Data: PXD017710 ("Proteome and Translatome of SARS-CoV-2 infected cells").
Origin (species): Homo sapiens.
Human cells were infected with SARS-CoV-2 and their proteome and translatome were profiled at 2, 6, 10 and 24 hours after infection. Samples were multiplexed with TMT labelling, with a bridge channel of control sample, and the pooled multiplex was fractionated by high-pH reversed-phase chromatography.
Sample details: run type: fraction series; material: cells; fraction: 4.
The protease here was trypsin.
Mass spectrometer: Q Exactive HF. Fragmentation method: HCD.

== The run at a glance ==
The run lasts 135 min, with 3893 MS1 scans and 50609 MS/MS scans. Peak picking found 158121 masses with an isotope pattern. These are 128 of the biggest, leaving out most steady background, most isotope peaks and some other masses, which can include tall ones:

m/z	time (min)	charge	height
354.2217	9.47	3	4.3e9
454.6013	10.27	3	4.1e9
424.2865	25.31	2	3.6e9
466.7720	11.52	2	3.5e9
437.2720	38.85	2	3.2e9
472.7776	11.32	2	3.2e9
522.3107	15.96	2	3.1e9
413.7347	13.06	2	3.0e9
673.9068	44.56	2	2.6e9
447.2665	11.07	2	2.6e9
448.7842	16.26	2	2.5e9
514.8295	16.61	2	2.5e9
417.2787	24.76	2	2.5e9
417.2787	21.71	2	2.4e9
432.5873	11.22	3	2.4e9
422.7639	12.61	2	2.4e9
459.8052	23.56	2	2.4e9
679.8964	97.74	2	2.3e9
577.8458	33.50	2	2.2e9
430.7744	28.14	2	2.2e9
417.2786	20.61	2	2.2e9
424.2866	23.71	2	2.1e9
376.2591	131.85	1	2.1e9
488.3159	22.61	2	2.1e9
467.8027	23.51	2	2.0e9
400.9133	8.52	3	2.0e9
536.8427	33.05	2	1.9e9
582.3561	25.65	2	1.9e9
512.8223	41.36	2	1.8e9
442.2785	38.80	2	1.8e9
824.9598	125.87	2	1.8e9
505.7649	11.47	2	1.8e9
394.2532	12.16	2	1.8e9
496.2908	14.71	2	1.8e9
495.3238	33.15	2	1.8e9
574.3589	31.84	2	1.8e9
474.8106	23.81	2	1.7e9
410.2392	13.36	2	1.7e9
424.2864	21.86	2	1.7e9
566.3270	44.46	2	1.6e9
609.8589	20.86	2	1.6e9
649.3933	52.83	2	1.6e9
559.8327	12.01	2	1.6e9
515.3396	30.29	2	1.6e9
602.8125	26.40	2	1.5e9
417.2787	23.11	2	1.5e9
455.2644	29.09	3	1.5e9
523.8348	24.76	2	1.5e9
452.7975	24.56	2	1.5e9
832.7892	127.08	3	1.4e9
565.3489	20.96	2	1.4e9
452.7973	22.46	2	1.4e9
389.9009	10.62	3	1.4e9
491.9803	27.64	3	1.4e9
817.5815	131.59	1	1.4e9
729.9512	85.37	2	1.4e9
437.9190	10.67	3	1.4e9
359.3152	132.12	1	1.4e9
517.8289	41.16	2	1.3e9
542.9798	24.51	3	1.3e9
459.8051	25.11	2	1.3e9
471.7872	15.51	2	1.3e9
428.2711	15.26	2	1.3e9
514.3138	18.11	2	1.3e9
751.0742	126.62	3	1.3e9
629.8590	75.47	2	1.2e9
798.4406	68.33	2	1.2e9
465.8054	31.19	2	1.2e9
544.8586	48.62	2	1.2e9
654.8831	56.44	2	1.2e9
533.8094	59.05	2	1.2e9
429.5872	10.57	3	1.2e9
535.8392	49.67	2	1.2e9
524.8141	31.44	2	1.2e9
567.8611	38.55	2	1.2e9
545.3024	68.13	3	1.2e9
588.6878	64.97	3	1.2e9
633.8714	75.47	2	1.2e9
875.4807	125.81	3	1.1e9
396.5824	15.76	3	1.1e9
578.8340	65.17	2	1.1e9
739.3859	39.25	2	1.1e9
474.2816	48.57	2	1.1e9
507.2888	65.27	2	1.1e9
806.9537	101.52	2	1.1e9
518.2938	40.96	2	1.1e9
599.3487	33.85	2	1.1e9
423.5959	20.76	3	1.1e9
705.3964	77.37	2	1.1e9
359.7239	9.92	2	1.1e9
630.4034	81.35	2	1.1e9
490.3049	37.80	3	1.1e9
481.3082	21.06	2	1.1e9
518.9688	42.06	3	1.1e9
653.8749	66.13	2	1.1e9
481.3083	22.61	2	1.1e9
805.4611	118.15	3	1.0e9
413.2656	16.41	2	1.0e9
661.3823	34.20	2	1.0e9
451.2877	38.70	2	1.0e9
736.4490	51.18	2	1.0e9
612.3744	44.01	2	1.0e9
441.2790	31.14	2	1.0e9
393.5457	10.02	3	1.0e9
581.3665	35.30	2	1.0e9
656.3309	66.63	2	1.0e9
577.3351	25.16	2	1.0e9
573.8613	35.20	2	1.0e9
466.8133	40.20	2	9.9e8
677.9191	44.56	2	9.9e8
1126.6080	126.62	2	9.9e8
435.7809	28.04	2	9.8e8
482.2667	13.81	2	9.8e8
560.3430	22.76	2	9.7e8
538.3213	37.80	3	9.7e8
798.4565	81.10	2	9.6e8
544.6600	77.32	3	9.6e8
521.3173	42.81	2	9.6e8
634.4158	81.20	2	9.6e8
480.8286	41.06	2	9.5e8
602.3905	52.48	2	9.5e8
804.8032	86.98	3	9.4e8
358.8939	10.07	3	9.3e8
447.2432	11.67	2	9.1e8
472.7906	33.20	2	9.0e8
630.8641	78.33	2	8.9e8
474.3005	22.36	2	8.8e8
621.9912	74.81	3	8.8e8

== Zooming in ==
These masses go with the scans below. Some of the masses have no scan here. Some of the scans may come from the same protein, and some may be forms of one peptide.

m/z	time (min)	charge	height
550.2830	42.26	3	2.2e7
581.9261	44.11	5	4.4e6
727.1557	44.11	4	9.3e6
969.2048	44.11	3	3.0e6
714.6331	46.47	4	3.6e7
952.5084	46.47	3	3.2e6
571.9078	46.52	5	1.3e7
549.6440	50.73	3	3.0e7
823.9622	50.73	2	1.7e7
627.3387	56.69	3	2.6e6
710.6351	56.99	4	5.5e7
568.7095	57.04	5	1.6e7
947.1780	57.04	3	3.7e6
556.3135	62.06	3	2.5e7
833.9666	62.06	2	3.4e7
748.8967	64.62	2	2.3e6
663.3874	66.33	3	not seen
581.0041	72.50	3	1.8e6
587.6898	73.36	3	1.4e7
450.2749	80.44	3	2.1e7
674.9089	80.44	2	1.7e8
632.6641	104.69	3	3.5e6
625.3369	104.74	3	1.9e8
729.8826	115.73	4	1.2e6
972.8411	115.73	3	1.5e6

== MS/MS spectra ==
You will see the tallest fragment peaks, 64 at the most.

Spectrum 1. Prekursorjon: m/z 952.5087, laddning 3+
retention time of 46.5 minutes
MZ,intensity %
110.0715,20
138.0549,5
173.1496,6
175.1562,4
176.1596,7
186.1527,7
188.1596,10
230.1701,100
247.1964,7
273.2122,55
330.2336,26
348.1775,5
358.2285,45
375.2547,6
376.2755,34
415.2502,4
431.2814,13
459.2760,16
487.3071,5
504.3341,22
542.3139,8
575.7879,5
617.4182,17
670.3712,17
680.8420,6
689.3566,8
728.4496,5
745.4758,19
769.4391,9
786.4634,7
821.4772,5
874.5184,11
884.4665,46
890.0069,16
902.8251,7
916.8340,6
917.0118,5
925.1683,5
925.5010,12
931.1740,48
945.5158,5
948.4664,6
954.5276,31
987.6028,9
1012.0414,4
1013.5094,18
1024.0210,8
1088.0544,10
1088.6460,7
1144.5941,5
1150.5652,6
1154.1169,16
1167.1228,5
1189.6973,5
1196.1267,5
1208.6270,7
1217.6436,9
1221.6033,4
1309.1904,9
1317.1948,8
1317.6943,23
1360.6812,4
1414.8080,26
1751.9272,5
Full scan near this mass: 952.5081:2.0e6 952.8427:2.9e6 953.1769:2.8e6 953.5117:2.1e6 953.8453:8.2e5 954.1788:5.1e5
ID: (tmt)-QTM(ox)QVDEHARPQTTLEQLQK(tmt) [99%]
Assignments: {"110.0715": "imm(H)", "230.1701": "intact tag", "330.2336": "a1", "358.2285": "b1", "376.2755": "y1", "431.2814": "a2", "459.2760": "b2", "487.3071": "y2-17", "504.3341": "y2", "542.3139": "b3-64", "617.4182": "y3", "670.3712": "b4-64", "728.4496": "y4-17", "745.4758": "y4", "769.4391": "b5-64", "821.4772": "y12^2+", "874.5184": "y5", "884.4665": "b6-64", "890.0069": "y13^2+", "931.1740": "p-64^3+", "945.5158": "y14-18^2+", "948.4664": "b6", "954.5276": "y14^2+", "987.6028": "y6", "1012.0414": "y15^2+", "1013.5094": "b7-64", "1088.6460": "y7", "1150.5652": "b8-64", "1189.6973": "y8", "1221.6033": "b9-64", "1414.8080": "y10"}

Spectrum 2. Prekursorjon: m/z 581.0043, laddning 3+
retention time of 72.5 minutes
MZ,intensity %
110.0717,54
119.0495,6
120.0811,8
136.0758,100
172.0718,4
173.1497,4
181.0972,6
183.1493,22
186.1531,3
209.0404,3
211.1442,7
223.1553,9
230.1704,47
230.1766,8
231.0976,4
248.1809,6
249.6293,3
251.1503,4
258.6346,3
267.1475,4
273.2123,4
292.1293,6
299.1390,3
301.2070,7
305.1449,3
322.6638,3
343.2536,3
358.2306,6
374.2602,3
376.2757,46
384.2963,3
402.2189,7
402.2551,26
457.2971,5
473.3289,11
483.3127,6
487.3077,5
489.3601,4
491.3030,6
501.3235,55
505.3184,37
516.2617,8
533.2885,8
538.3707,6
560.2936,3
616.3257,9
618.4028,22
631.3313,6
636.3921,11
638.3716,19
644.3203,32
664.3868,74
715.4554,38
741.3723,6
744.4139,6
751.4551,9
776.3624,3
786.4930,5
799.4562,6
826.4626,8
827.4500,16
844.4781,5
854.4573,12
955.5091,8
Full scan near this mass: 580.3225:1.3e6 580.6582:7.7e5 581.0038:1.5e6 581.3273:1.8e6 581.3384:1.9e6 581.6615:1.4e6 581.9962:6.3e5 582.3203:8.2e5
ID: (tmt)-ATVYYQAPLEK(tmt) [99%]
Assignments: {"136.0758": "imm(Y)", "183.1493": "internal PL-28", "211.1442": "internal PL", "230.1704": "intact tag", "273.2123": "a1", "292.1293": "internal YQ", "301.2070": "b1", "358.2306": "y4^2+", "374.2602": "a2", "376.2757": "y1", "402.2551": "b2", "473.3289": "a3", "483.3127": "b3-18", "487.3077": "y2-18", "501.3235": "b3", "505.3184": "y2", "618.4028": "y3", "636.3921": "a4", "664.3868": "b4", "715.4554": "y4", "786.4930": "y5", "799.4562": "a5", "827.4500": "b5", "955.5091": "b6"}

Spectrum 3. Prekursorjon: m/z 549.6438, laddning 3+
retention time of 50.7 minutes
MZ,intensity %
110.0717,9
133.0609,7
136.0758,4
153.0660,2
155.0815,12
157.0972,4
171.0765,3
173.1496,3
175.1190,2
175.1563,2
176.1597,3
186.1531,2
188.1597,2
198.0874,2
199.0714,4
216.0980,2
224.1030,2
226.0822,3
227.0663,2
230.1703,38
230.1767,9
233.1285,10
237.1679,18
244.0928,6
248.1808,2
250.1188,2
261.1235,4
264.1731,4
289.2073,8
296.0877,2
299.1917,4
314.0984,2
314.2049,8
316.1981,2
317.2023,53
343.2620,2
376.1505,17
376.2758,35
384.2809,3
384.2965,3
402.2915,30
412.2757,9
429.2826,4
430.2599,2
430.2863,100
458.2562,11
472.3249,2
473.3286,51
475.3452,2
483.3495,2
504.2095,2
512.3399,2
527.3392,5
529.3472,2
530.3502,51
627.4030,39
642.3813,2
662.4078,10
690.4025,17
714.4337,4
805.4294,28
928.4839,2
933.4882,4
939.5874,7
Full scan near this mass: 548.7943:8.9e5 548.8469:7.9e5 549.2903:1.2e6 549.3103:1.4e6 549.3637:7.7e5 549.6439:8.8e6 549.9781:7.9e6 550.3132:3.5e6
ID: (tmt)-SIPYDQSPGPK(tmt) [99%]
Assignments: {"136.0758": "imm(Y)", "155.0815": "internal PG", "198.0874": "internal QS-18", "216.0980": "internal QS", "230.1703": "intact tag", "233.1285": "internal PY-28", "237.1679": "y2^2+", "244.0928": "internal DQ", "261.1235": "internal PY", "289.2073": "a1", "314.2049": "y4^2+", "317.2023": "b1", "376.1505": "internal PYD", "376.2758": "y1", "402.2915": "a2", "412.2757": "b2-18", "430.2863": "b2", "473.3286": "y2", "504.2095": "internal PYDQ", "512.3399": "y3-18", "527.3392": "b3", "530.3502": "y3", "627.4030": "y4", "662.4078": "a4", "690.4025": "b4", "714.4337": "y5", "805.4294": "b5", "933.4882": "b6"}

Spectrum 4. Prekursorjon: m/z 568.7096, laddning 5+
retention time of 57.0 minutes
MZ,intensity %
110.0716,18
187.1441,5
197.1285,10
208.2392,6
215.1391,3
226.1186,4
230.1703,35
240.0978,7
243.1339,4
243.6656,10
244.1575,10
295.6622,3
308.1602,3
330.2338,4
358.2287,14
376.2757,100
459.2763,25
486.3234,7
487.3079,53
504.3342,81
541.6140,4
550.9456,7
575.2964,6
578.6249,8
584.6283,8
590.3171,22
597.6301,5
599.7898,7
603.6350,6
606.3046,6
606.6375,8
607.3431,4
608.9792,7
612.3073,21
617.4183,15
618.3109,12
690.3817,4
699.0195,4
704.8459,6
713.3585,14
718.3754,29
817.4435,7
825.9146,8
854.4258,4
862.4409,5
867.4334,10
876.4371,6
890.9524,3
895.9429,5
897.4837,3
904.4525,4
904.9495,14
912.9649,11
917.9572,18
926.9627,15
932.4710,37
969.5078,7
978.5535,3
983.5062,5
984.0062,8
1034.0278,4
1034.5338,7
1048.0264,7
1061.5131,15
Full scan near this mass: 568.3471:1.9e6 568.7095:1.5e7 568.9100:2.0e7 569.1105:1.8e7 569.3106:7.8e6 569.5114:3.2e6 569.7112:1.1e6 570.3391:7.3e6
Relative to scan 1, this peptide measures about 15.99 Da lighter. Shared peaks include scan 1's b1, b2, y1, y2 and y3. Moved by the same mass: scan 1's b6 to 932.4710.
ID: (tmt)-QTMQVDEHARPQTTLEQLQK(tmt) [99%]
Assignments: {"110.0716": "imm(H)", "187.1441": "internal TL-28", "197.1285": "internal TL-18", "215.1391": "internal TL", "226.1186": "internal PQ", "230.1703": "intact tag", "243.1339": "internal LE", "244.1575": "y2-17^2+", "330.2338": "a1", "358.2287": "b1", "376.2757": "y1", "459.2763": "b2", "486.3234": "y2-18", "487.3079": "y2-17", "504.3342": "y2", "550.9456": "b12^3+", "584.6283": "b13^3+", "590.3171": "b3", "599.7898": "b8^2+", "617.4183": "y3", "618.3109": "b14^3+", "690.3817": "a4", "699.0195": "b16^3+", "704.8459": "b10-17^2+", "713.3585": "b10^2+", "718.3754": "b4", "817.4435": "b5", "825.9146": "b12^2+", "867.4334": "b13-18^2+", "876.4371": "b13^2+", "917.9572": "b14-18^2+", "926.9627": "b14^2+", "932.4710": "b6", "983.5062": "b15^2+", "984.0062": "b15^2+ iso1", "1048.0264": "b16^2+", "1061.5131": "b7"}

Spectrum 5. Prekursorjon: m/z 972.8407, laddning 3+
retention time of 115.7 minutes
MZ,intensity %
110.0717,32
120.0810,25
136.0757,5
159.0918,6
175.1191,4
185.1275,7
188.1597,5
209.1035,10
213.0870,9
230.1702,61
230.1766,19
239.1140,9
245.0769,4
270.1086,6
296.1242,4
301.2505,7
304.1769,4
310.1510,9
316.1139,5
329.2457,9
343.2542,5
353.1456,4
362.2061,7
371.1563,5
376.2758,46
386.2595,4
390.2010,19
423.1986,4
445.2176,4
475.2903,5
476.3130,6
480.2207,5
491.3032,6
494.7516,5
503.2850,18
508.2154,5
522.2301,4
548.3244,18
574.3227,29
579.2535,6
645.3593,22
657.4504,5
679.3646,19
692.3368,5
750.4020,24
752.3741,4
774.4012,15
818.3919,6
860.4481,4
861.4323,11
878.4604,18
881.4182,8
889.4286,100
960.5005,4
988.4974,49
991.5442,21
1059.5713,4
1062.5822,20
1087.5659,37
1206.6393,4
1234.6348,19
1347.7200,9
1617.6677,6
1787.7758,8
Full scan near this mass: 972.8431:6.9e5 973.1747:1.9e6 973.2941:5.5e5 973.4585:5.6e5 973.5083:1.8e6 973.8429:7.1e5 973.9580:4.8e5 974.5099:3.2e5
ID: (tmt)-C(cam)LAAEDVVFIGPDTHAIQAMGDK(tmt) [99%]
Assignments: {"110.0717": "imm(H)", "120.0810": "imm(F)", "185.1275": "internal LA", "209.1035": "internal HA", "213.0870": "internal PD", "230.1702": "intact tag", "239.1140": "internal TH", "245.0769": "internal ED", "270.1086": "internal GPD", "310.1510": "internal THA", "316.1139": "internal AED", "362.2061": "a1", "371.1563": "internal GPDT", "376.2758": "y1", "390.2010": "b1", "475.2903": "a2", "491.3032": "y2", "503.2850": "b2", "522.2301": "internal PDTHA", "548.3244": "y3", "574.3227": "b3", "645.3593": "b4", "679.3646": "y4", "750.4020": "y5", "774.4012": "b5", "860.4481": "y6-18", "861.4323": "y6-17", "878.4604": "y6", "889.4286": "b6", "960.5005": "a7", "988.4974": "b7", "991.5442": "y7", "1059.5713": "a8", "1062.5822": "y8", "1087.5659": "b8", "1206.6393": "a9", "1234.6348": "b9", "1347.7200": "b10"}

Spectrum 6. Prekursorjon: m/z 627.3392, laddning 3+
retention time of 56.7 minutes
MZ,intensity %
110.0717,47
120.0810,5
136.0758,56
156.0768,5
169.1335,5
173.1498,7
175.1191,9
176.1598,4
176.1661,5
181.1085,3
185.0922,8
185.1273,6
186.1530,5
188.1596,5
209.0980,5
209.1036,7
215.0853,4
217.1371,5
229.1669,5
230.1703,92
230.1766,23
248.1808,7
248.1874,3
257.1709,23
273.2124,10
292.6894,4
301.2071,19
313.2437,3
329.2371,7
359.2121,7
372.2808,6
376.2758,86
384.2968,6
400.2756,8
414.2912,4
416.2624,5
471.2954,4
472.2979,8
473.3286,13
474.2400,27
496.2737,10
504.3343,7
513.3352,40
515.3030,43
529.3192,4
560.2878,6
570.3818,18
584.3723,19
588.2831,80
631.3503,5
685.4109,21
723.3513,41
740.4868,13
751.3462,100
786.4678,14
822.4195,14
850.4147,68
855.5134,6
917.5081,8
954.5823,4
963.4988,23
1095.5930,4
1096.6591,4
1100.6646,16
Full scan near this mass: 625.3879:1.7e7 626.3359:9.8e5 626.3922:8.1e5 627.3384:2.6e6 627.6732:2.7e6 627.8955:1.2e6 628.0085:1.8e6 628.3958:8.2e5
ID: (tmt)-EDNYVIMTTAHK(tmt) [99%]
Assignments: {"110.0717": "imm(H)", "136.0758": "imm(Y)", "181.1085": "internal AH-28", "209.1036": "internal AH", "230.1703": "intact tag", "257.1709": "y2^2+", "292.6894": "y3^2+", "359.2121": "b1", "376.2758": "y1", "474.2400": "b2", "513.3352": "y2", "560.2878": "a3", "584.3723": "y3", "588.2831": "b3", "723.3513": "a4", "751.3462": "b4", "786.4678": "y5", "822.4195": "a5", "850.4147": "b5", "917.5081": "y6", "963.4988": "b6"}

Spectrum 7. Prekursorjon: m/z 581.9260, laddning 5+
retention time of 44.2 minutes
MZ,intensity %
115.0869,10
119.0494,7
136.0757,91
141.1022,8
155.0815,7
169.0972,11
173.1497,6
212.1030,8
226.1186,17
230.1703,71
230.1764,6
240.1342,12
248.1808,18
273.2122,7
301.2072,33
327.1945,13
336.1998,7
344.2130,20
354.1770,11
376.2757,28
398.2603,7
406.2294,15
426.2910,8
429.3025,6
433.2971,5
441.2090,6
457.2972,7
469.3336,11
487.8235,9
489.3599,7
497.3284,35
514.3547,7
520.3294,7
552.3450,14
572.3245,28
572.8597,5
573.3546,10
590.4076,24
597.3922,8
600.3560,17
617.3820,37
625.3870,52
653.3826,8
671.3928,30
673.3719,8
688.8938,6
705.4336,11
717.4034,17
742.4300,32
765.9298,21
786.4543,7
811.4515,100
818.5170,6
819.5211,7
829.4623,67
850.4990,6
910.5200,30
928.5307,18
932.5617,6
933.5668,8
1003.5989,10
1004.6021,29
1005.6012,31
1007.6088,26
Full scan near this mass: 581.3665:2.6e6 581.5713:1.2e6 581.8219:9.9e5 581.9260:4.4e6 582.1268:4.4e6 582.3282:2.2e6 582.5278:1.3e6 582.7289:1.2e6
ID: (tmt)-APVQPQQSPAAAPGGTDEK(tmt)PSGK(tmt) [99%]
Assignments: {"212.1030": "internal PGG", "226.1186": "internal APG", "230.1703": "intact tag", "240.1342": "internal PAA", "273.2122": "a1", "301.2072": "b1", "354.1770": "internal QPQ", "376.2757": "y1", "398.2603": "b2", "433.2971": "y2", "441.2090": "internal PQQS", "469.3336": "a3", "487.8235": "y5^2+", "497.3284": "b3", "520.3294": "y3", "552.3450": "y6^2+", "597.3922": "a4", "600.3560": "y4-17", "617.3820": "y4", "625.3870": "b4", "671.3928": "internal EK(tmt)PS", "688.8938": "y9^2+", "717.4034": "y10^2+", "765.9298": "y11^2+", "850.4990": "b6"}

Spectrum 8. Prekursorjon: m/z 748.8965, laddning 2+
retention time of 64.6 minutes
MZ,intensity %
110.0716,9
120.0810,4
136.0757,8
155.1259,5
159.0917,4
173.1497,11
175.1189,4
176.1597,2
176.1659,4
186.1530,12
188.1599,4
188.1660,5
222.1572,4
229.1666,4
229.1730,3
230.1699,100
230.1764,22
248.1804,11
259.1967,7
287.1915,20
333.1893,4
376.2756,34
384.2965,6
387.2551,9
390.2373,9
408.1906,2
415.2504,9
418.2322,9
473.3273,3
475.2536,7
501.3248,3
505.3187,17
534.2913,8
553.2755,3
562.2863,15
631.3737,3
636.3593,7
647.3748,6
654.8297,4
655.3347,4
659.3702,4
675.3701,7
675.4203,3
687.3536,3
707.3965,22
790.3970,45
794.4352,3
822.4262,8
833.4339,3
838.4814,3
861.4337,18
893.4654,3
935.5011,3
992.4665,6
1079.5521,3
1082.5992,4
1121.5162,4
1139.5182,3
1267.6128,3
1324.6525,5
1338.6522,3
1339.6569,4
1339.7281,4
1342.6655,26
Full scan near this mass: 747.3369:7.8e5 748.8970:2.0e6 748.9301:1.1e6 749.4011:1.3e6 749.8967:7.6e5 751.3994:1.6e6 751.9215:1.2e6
ID: (tmt)-GMGSLDAMEK(tmt) [99%]
Assignments: {"230.1699": "intact tag", "259.1967": "a1", "287.1915": "b1", "376.2756": "y1", "390.2373": "a2", "418.2322": "b2", "475.2536": "b3", "505.3187": "y2", "534.2913": "a4", "562.2863": "b4", "636.3593": "y3", "647.3748": "a5", "675.3701": "b5", "707.3965": "y4", "790.3970": "b6", "822.4262": "y5", "833.4339": "a7", "861.4337": "b7", "935.5011": "y6", "992.4665": "b8", "1079.5521": "y8", "1121.5162": "b9"}

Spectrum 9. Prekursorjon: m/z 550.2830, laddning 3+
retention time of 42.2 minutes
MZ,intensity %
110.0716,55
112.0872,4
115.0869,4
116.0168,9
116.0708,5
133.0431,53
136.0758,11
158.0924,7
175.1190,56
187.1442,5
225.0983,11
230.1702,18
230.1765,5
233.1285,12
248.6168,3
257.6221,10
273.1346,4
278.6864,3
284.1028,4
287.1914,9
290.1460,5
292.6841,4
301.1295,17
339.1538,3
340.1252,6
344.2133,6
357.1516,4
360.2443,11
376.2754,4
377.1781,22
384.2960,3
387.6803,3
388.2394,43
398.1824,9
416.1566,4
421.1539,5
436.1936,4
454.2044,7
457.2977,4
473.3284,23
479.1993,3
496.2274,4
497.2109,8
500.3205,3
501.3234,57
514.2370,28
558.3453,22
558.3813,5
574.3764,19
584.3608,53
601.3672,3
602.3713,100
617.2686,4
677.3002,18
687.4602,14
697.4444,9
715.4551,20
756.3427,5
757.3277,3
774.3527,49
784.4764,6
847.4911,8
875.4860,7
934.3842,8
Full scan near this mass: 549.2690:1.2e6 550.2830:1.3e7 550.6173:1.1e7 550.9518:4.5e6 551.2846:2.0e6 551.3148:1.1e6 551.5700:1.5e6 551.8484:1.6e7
ID: (tmt)-GTLTLC(cam)PYHSDR [99%]
Assignments: {"110.0716": "imm(H)", "112.0872": "imm(R-17)", "133.0431": "imm(C(cam))", "136.0758": "imm(Y)", "158.0924": "y1-17", "175.1190": "y1", "225.0983": "internal HS", "230.1702": "intact tag", "248.6168": "y4-18^2+", "257.6221": "y4^2+", "273.1346": "internal YH-28", "287.1914": "b1", "290.1460": "y2", "301.1295": "internal YH", "339.1538": "y5^2+", "340.1252": "internal HSD", "360.2443": "a2", "377.1781": "y3", "387.6803": "y6^2+", "388.2394": "b2", "398.1824": "internal PYH", "421.1539": "internal C(cam)PY", "473.3284": "a3", "496.2274": "y4-18", "497.2109": "y4-17", "501.3234": "b3", "514.2370": "y4", "574.3764": "a4", "584.3608": "b4-18", "602.3713": "b4", "677.3002": "y5", "687.4602": "a5", "697.4444": "b5-18", "715.4551": "b5", "756.3427": "y6-18", "757.3277": "y6-17", "774.3527": "y6", "847.4911": "a6", "875.4860": "b6", "934.3842": "y7"}

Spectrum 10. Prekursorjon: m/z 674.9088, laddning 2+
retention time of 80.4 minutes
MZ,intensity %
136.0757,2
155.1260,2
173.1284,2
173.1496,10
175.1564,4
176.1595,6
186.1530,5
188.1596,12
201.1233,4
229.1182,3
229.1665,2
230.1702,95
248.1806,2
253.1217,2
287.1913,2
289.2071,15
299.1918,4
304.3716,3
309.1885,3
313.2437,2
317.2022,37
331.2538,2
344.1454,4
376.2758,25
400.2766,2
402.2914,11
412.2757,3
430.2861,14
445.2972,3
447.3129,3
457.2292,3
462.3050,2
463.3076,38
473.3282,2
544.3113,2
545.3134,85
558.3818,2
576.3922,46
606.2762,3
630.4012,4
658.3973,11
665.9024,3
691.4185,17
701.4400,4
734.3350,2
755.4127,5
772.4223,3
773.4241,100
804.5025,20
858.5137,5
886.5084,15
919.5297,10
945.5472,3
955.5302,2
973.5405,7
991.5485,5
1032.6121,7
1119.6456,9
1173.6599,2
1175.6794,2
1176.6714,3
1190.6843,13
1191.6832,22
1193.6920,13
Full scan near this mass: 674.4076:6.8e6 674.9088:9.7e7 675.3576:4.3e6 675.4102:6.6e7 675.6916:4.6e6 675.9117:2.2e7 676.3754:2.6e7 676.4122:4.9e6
ID: (tmt)-SLDLDISK(tmt) [99%]
Assignments: {"173.1284": "internal IS-28", "201.1233": "internal IS", "229.1182": "internal LD", "230.1702": "intact tag", "289.2071": "a1", "317.2022": "b1", "344.1454": "internal DLD", "376.2758": "y1", "402.2914": "a2", "412.2757": "b2-18", "430.2861": "b2", "445.2972": "y2-18", "457.2292": "internal LDLD", "463.3076": "y2", "545.3134": "b3", "558.3818": "y3-18", "576.3922": "y3", "630.4012": "a4", "658.3973": "b4", "665.9024": "p-18^2+", "691.4185": "y4", "755.4127": "b5-18", "773.4241": "b5", "804.5025": "y5", "858.5137": "a6", "886.5084": "b6", "919.5297": "y6", "945.5472": "a7", "955.5302": "b7-18", "973.5405": "b7", "1032.6121": "y7"}

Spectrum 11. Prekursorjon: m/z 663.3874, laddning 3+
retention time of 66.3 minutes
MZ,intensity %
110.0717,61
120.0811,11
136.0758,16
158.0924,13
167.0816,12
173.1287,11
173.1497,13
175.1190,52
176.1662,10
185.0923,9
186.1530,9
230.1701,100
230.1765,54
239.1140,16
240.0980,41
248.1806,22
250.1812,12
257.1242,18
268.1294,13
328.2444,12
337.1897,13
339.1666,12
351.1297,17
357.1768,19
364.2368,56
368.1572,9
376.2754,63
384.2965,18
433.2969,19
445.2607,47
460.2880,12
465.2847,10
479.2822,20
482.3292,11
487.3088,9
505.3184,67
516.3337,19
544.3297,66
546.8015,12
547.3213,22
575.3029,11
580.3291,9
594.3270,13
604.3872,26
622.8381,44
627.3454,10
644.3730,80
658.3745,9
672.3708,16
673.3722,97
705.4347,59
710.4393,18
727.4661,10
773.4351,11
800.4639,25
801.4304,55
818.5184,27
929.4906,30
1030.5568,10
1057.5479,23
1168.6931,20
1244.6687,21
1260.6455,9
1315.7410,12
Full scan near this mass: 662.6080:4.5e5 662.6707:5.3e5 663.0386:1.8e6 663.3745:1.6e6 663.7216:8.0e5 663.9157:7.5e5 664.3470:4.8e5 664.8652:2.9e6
ID: (tmt)-SQVEQQQLITVEK(tmt) [99%]
Assignments: {"230.1701": "intact tag", "339.1666": "internal QVE-18", "357.1768": "internal QVE", "376.2754": "y1", "445.2607": "b2", "487.3088": "y2-18", "505.3184": "y2", "516.3337": "a3", "544.3297": "b3", "604.3872": "y3", "673.3722": "b4", "705.4347": "y4", "773.4351": "a5", "801.4304": "b5", "818.5184": "y5", "929.4906": "b6", "1057.5479": "b7"}

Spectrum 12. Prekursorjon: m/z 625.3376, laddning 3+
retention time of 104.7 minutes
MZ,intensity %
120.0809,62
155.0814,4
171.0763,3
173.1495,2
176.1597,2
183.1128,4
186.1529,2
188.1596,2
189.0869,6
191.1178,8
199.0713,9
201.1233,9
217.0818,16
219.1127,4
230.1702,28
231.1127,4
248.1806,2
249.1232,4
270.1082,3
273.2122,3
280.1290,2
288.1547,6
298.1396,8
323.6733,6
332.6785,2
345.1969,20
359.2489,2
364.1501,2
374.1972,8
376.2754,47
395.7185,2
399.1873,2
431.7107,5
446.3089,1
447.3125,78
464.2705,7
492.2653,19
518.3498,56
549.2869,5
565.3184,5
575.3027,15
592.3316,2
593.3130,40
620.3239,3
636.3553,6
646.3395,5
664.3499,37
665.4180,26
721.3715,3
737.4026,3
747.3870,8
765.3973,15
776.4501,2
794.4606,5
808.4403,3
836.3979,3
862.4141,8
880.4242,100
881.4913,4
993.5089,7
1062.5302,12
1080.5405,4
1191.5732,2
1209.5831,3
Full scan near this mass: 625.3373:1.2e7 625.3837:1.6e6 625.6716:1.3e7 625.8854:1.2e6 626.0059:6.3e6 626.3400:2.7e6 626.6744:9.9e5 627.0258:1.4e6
ID: (tmt)-DFTATDLSEFAAK(tmt) [99%]
Assignments: {"120.0809": "imm(F)", "183.1128": "internal LS-18", "189.0869": "internal TD-28", "191.1178": "internal FA-28", "199.0713": "internal TD-18", "201.1233": "internal LS", "217.0818": "internal TD", "219.1127": "internal FA", "230.1702": "intact tag", "231.1127": "internal FT-18", "249.1232": "internal FT", "345.1969": "b1", "359.2489": "y1-17", "364.1501": "internal SEF", "376.2754": "y1", "447.3125": "y2", "464.2705": "a2", "492.2653": "b2", "518.3498": "y3", "565.3184": "a3", "575.3027": "b3-18", "593.3130": "b3", "636.3553": "a4", "646.3395": "b4-18", "664.3499": "b4", "665.4180": "y4", "737.4026": "a5", "747.3870": "b5-18", "765.3973": "b5", "776.4501": "y5-18", "794.4606": "y5", "862.4141": "b6-18", "880.4242": "b6", "881.4913": "y6", "993.5089": "b7", "1062.5302": "b8-18", "1080.5405": "b8", "1191.5732": "b9-18", "1209.5831": "b9"}

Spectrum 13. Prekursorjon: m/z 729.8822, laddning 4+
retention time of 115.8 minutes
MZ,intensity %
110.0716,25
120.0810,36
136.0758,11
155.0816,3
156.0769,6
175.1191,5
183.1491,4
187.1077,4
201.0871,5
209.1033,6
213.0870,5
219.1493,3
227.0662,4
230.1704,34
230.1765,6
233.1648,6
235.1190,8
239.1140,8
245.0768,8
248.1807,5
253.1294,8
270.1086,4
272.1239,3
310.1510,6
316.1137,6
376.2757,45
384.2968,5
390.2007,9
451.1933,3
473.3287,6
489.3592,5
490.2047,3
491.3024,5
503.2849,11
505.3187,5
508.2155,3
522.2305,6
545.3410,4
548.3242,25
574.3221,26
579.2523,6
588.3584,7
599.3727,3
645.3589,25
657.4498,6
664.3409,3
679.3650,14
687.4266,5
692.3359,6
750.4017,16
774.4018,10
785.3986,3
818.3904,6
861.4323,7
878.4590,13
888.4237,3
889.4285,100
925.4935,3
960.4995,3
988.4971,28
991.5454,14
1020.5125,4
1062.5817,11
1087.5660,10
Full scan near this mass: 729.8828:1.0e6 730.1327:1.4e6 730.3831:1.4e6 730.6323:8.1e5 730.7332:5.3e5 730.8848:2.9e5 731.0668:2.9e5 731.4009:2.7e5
Same neutral mass as scan 5, in a different charge state and at about the same time. Recurring here: that scan's y1, y2, y3, y4, y5, y6, y7 and y8.
ID: (tmt)-C(cam)LAAEDVVFIGPDTHAIQAMGDK(tmt) [99%]
Assignments: {"110.0716": "imm(H)", "120.0810": "imm(F)", "155.0816": "internal GP", "201.0871": "internal AE", "209.1033": "internal HA", "213.0870": "internal PD", "227.0662": "internal ED-18", "230.1704": "intact tag", "239.1140": "internal TH", "245.0768": "internal ED", "270.1086": "internal GPD", "272.1239": "internal AAE", "310.1510": "internal THA", "316.1137": "internal AED", "376.2757": "y1", "390.2007": "b1", "451.1933": "internal PDTH", "491.3024": "y2", "503.2849": "b2", "522.2305": "internal PDTHA", "548.3242": "y3", "574.3221": "b3", "645.3589": "b4", "679.3650": "y4", "750.4017": "y5", "774.4018": "b5", "785.3986": "y13^2+", "861.4323": "y6-17", "878.4590": "y6", "889.4285": "b6", "960.4995": "a7", "988.4971": "b7", "991.5454": "y7", "1062.5817": "y8", "1087.5660": "b8"}

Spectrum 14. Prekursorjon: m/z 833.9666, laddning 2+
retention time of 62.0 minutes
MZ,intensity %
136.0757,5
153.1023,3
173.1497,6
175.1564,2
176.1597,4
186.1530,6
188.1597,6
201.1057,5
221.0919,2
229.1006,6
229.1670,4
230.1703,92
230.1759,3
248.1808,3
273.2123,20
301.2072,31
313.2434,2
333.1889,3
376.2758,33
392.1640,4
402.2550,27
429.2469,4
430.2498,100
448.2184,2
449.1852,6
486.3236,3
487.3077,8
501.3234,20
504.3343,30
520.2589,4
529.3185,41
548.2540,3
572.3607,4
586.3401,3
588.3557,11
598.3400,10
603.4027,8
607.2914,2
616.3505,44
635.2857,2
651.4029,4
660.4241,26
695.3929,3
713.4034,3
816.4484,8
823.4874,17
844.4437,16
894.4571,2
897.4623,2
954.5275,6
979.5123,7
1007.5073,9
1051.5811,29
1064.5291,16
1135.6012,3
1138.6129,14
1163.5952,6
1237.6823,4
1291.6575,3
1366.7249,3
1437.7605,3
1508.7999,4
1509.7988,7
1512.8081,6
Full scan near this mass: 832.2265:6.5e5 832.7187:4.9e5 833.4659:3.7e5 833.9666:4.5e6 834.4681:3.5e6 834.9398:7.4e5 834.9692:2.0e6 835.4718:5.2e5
ID: (tmt)-AEVSPMYGVQK(tmt) [99%]
Assignments: {"136.0757": "imm(Y)", "201.1057": "internal PM-28", "221.0919": "internal YG", "229.1006": "internal PM", "230.1703": "intact tag", "273.2123": "a1", "301.2072": "b1", "376.2758": "y1", "392.1640": "internal PMY", "402.2550": "a2", "430.2498": "b2", "448.2184": "internal YGVQ", "449.1852": "internal PMYG", "486.3236": "y2-18", "487.3077": "y2-17", "501.3234": "a3", "504.3343": "y2", "529.3185": "b3", "548.2540": "internal PMYGV", "588.3557": "a4", "598.3400": "b4-18", "603.4027": "y3", "616.3505": "b4", "660.4241": "y4", "695.3929": "b5-18", "713.4034": "b5", "816.4484": "a6", "823.4874": "y5", "844.4437": "b6", "954.5275": "y6", "979.5123": "a7", "1007.5073": "b7", "1051.5811": "y7", "1064.5291": "b8", "1135.6012": "a9", "1138.6129": "y8", "1163.5952": "b9", "1237.6823": "y9", "1291.6575": "b10", "1366.7249": "y10"}

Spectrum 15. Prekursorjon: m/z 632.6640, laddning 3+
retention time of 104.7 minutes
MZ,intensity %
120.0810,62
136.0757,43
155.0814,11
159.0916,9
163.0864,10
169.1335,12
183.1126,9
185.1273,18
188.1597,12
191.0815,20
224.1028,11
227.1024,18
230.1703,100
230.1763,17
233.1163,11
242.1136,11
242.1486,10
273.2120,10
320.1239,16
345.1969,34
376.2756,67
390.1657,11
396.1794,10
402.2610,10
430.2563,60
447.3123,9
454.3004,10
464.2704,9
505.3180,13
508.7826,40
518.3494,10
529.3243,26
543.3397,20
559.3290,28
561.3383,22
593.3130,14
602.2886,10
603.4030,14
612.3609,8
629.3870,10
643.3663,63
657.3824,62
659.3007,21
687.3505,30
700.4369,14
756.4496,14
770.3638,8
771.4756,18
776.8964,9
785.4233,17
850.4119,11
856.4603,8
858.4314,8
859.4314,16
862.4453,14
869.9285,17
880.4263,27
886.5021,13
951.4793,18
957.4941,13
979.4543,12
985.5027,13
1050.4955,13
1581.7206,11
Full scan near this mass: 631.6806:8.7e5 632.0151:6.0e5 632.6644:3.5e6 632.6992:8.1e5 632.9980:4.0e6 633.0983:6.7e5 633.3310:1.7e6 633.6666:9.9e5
Relative to scan 12, the neutral mass is about 21.98 Da heavier. Recurring here: scan 12's b1, b3, b6, y1, y2 and y3.
ID: (tmt)-DFTATDLSEFAAK(tmt) + a sodium ion in place of a proton (+21.982 Da) (site open) [90%]
Assignments: {"120.0810": "imm(F)", "230.1703": "intact tag", "345.1969": "b1", "376.2756": "y1", "447.3123": "y2", "464.2704": "a2", "508.7826": "y7^2+", "518.3494": "y3", "593.3130": "b3", "880.4263": "b6"}

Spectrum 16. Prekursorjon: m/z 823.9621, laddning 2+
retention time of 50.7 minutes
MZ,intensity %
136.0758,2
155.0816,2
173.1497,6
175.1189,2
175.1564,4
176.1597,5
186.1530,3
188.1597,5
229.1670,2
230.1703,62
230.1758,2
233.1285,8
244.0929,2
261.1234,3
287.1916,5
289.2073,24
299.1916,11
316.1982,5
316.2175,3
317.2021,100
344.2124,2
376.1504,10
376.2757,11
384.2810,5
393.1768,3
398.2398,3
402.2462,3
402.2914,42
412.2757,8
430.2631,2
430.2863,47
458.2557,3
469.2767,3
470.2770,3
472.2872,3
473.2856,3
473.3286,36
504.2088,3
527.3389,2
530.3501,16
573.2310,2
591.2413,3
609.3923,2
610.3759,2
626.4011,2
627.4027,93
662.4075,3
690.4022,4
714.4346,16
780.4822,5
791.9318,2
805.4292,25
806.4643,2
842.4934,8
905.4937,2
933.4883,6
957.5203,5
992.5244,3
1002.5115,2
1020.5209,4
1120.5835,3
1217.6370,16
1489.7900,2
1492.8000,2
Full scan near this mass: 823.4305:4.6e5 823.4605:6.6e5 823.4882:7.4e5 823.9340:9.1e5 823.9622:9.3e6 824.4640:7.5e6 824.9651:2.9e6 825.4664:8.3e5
The same neutral mass as scan 3, in a different charge state and at about the same time. The peaks in common include scan 3's b4, b5, b6, y1, y2, y3, y4 and y5.
ID: (tmt)-SIPYDQSPGPK(tmt) [99%]
Assignments: {"136.0758": "imm(Y)", "155.0816": "internal PG", "230.1703": "intact tag", "233.1285": "internal PY-28", "244.0929": "internal DQ", "261.1234": "internal PY", "289.2073": "a1", "317.2021": "b1", "376.1504": "internal PYD", "376.2757": "y1", "402.2914": "a2", "412.2757": "b2-18", "430.2863": "b2", "473.3286": "y2", "504.2088": "internal PYDQ", "527.3389": "b3", "530.3501": "y3", "591.2413": "internal PYDQS", "609.3923": "y4-18", "610.3759": "y4-17", "627.4027": "y4", "662.4075": "a4", "690.4022": "b4", "714.4346": "y5", "805.4292": "b5", "842.4934": "y6", "905.4937": "a6", "933.4883": "b6", "957.5203": "y7", "992.5244": "a7", "1002.5115": "b7-18", "1020.5209": "b7", "1120.5835": "y8", "1217.6370": "y9"}

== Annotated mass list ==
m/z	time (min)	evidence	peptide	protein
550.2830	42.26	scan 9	(tmt)-GTLTLC(cam)PYHSDR	PSMD2
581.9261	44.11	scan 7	(tmt)-APVQPQQSPAAAPGGTDEK(tmt)PSGK(tmt)	PSMD2
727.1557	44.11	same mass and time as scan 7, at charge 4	(tmt)-APVQPQQSPAAAPGGTDEK(tmt)PSGK(tmt)	PSMD2
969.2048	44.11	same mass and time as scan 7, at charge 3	(tmt)-APVQPQQSPAAAPGGTDEK(tmt)PSGK(tmt)	PSMD2
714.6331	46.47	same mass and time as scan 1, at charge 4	(tmt)-QTM(ox)QVDEHARPQTTLEQLQK(tmt)	ACAA2
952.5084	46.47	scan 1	(tmt)-QTM(ox)QVDEHARPQTTLEQLQK(tmt)	ACAA2
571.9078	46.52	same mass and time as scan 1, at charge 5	(tmt)-QTM(ox)QVDEHARPQTTLEQLQK(tmt)	ACAA2
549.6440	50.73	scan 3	(tmt)-SIPYDQSPGPK(tmt)	GHITM
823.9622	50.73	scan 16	(tmt)-SIPYDQSPGPK(tmt)	GHITM
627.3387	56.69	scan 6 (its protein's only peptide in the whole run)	(tmt)-EDNYVIMTTAHK(tmt)	ERLEC1 (rests on one peptide)
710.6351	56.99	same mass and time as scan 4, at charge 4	(tmt)-QTMQVDEHARPQTTLEQLQK(tmt)	ACAA2
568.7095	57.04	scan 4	(tmt)-QTMQVDEHARPQTTLEQLQK(tmt)	ACAA2
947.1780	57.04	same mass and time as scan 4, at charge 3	(tmt)-QTMQVDEHARPQTTLEQLQK(tmt)	ACAA2
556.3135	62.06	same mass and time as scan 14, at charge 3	(tmt)-AEVSPMYGVQK(tmt)	GHITM
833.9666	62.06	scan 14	(tmt)-AEVSPMYGVQK(tmt)	GHITM
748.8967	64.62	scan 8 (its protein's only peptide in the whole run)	(tmt)-GMGSLDAMEK(tmt)	IMPDH1 (rests on one peptide)
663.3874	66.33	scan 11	(tmt)-SQVEQQQLITVEK(tmt)	ATAD2
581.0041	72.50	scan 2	(tmt)-ATVYYQAPLEK(tmt)	ATAD2
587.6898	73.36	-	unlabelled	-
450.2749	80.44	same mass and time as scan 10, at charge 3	(tmt)-SLDLDISK(tmt)	ACAA2
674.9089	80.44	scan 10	(tmt)-SLDLDISK(tmt)	ACAA2
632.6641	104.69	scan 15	(tmt)-DFTATDLSEFAAK(tmt) with a sodium ion in place of a proton (+21.982 Da) (unlocalised)	ACAA2
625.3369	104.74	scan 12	(tmt)-DFTATDLSEFAAK(tmt)	ACAA2
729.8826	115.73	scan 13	(tmt)-C(cam)LAAEDVVFIGPDTHAIQAMGDK(tmt)	PCCA
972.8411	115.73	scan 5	(tmt)-C(cam)LAAEDVVFIGPDTHAIQAMGDK(tmt)	PCCA

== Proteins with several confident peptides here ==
- Scans 1, 4, 10, 12 and 15: 3 peptides of 3-ketoacyl-CoA thiolase, mitochondrial (ACAA2, P42765). These scans cover residues 26-38, 215-234 and 333-340 of its 397 residues.
- Scans 2 and 11: 2 peptides of ATPase family AAA domain-containing protein 2 (ATAD2, Q6PL18). These scans cover residues 301-311 and 1302-1314 of its 1390 residues.
- Scans 3, 14 and 16: 2 peptides of Growth hormone-inducible transmembrane protein (GHITM, Q9H3K2). These scans cover residues 179-189 and 302-312 of its 345 residues.
- Scans 7 and 9: 2 peptides of 26S proteasome non-ATPase regulatory subunit 2 (PSMD2, Q13200). These scans cover residues 9-31 and 774-785 of its 908 residues.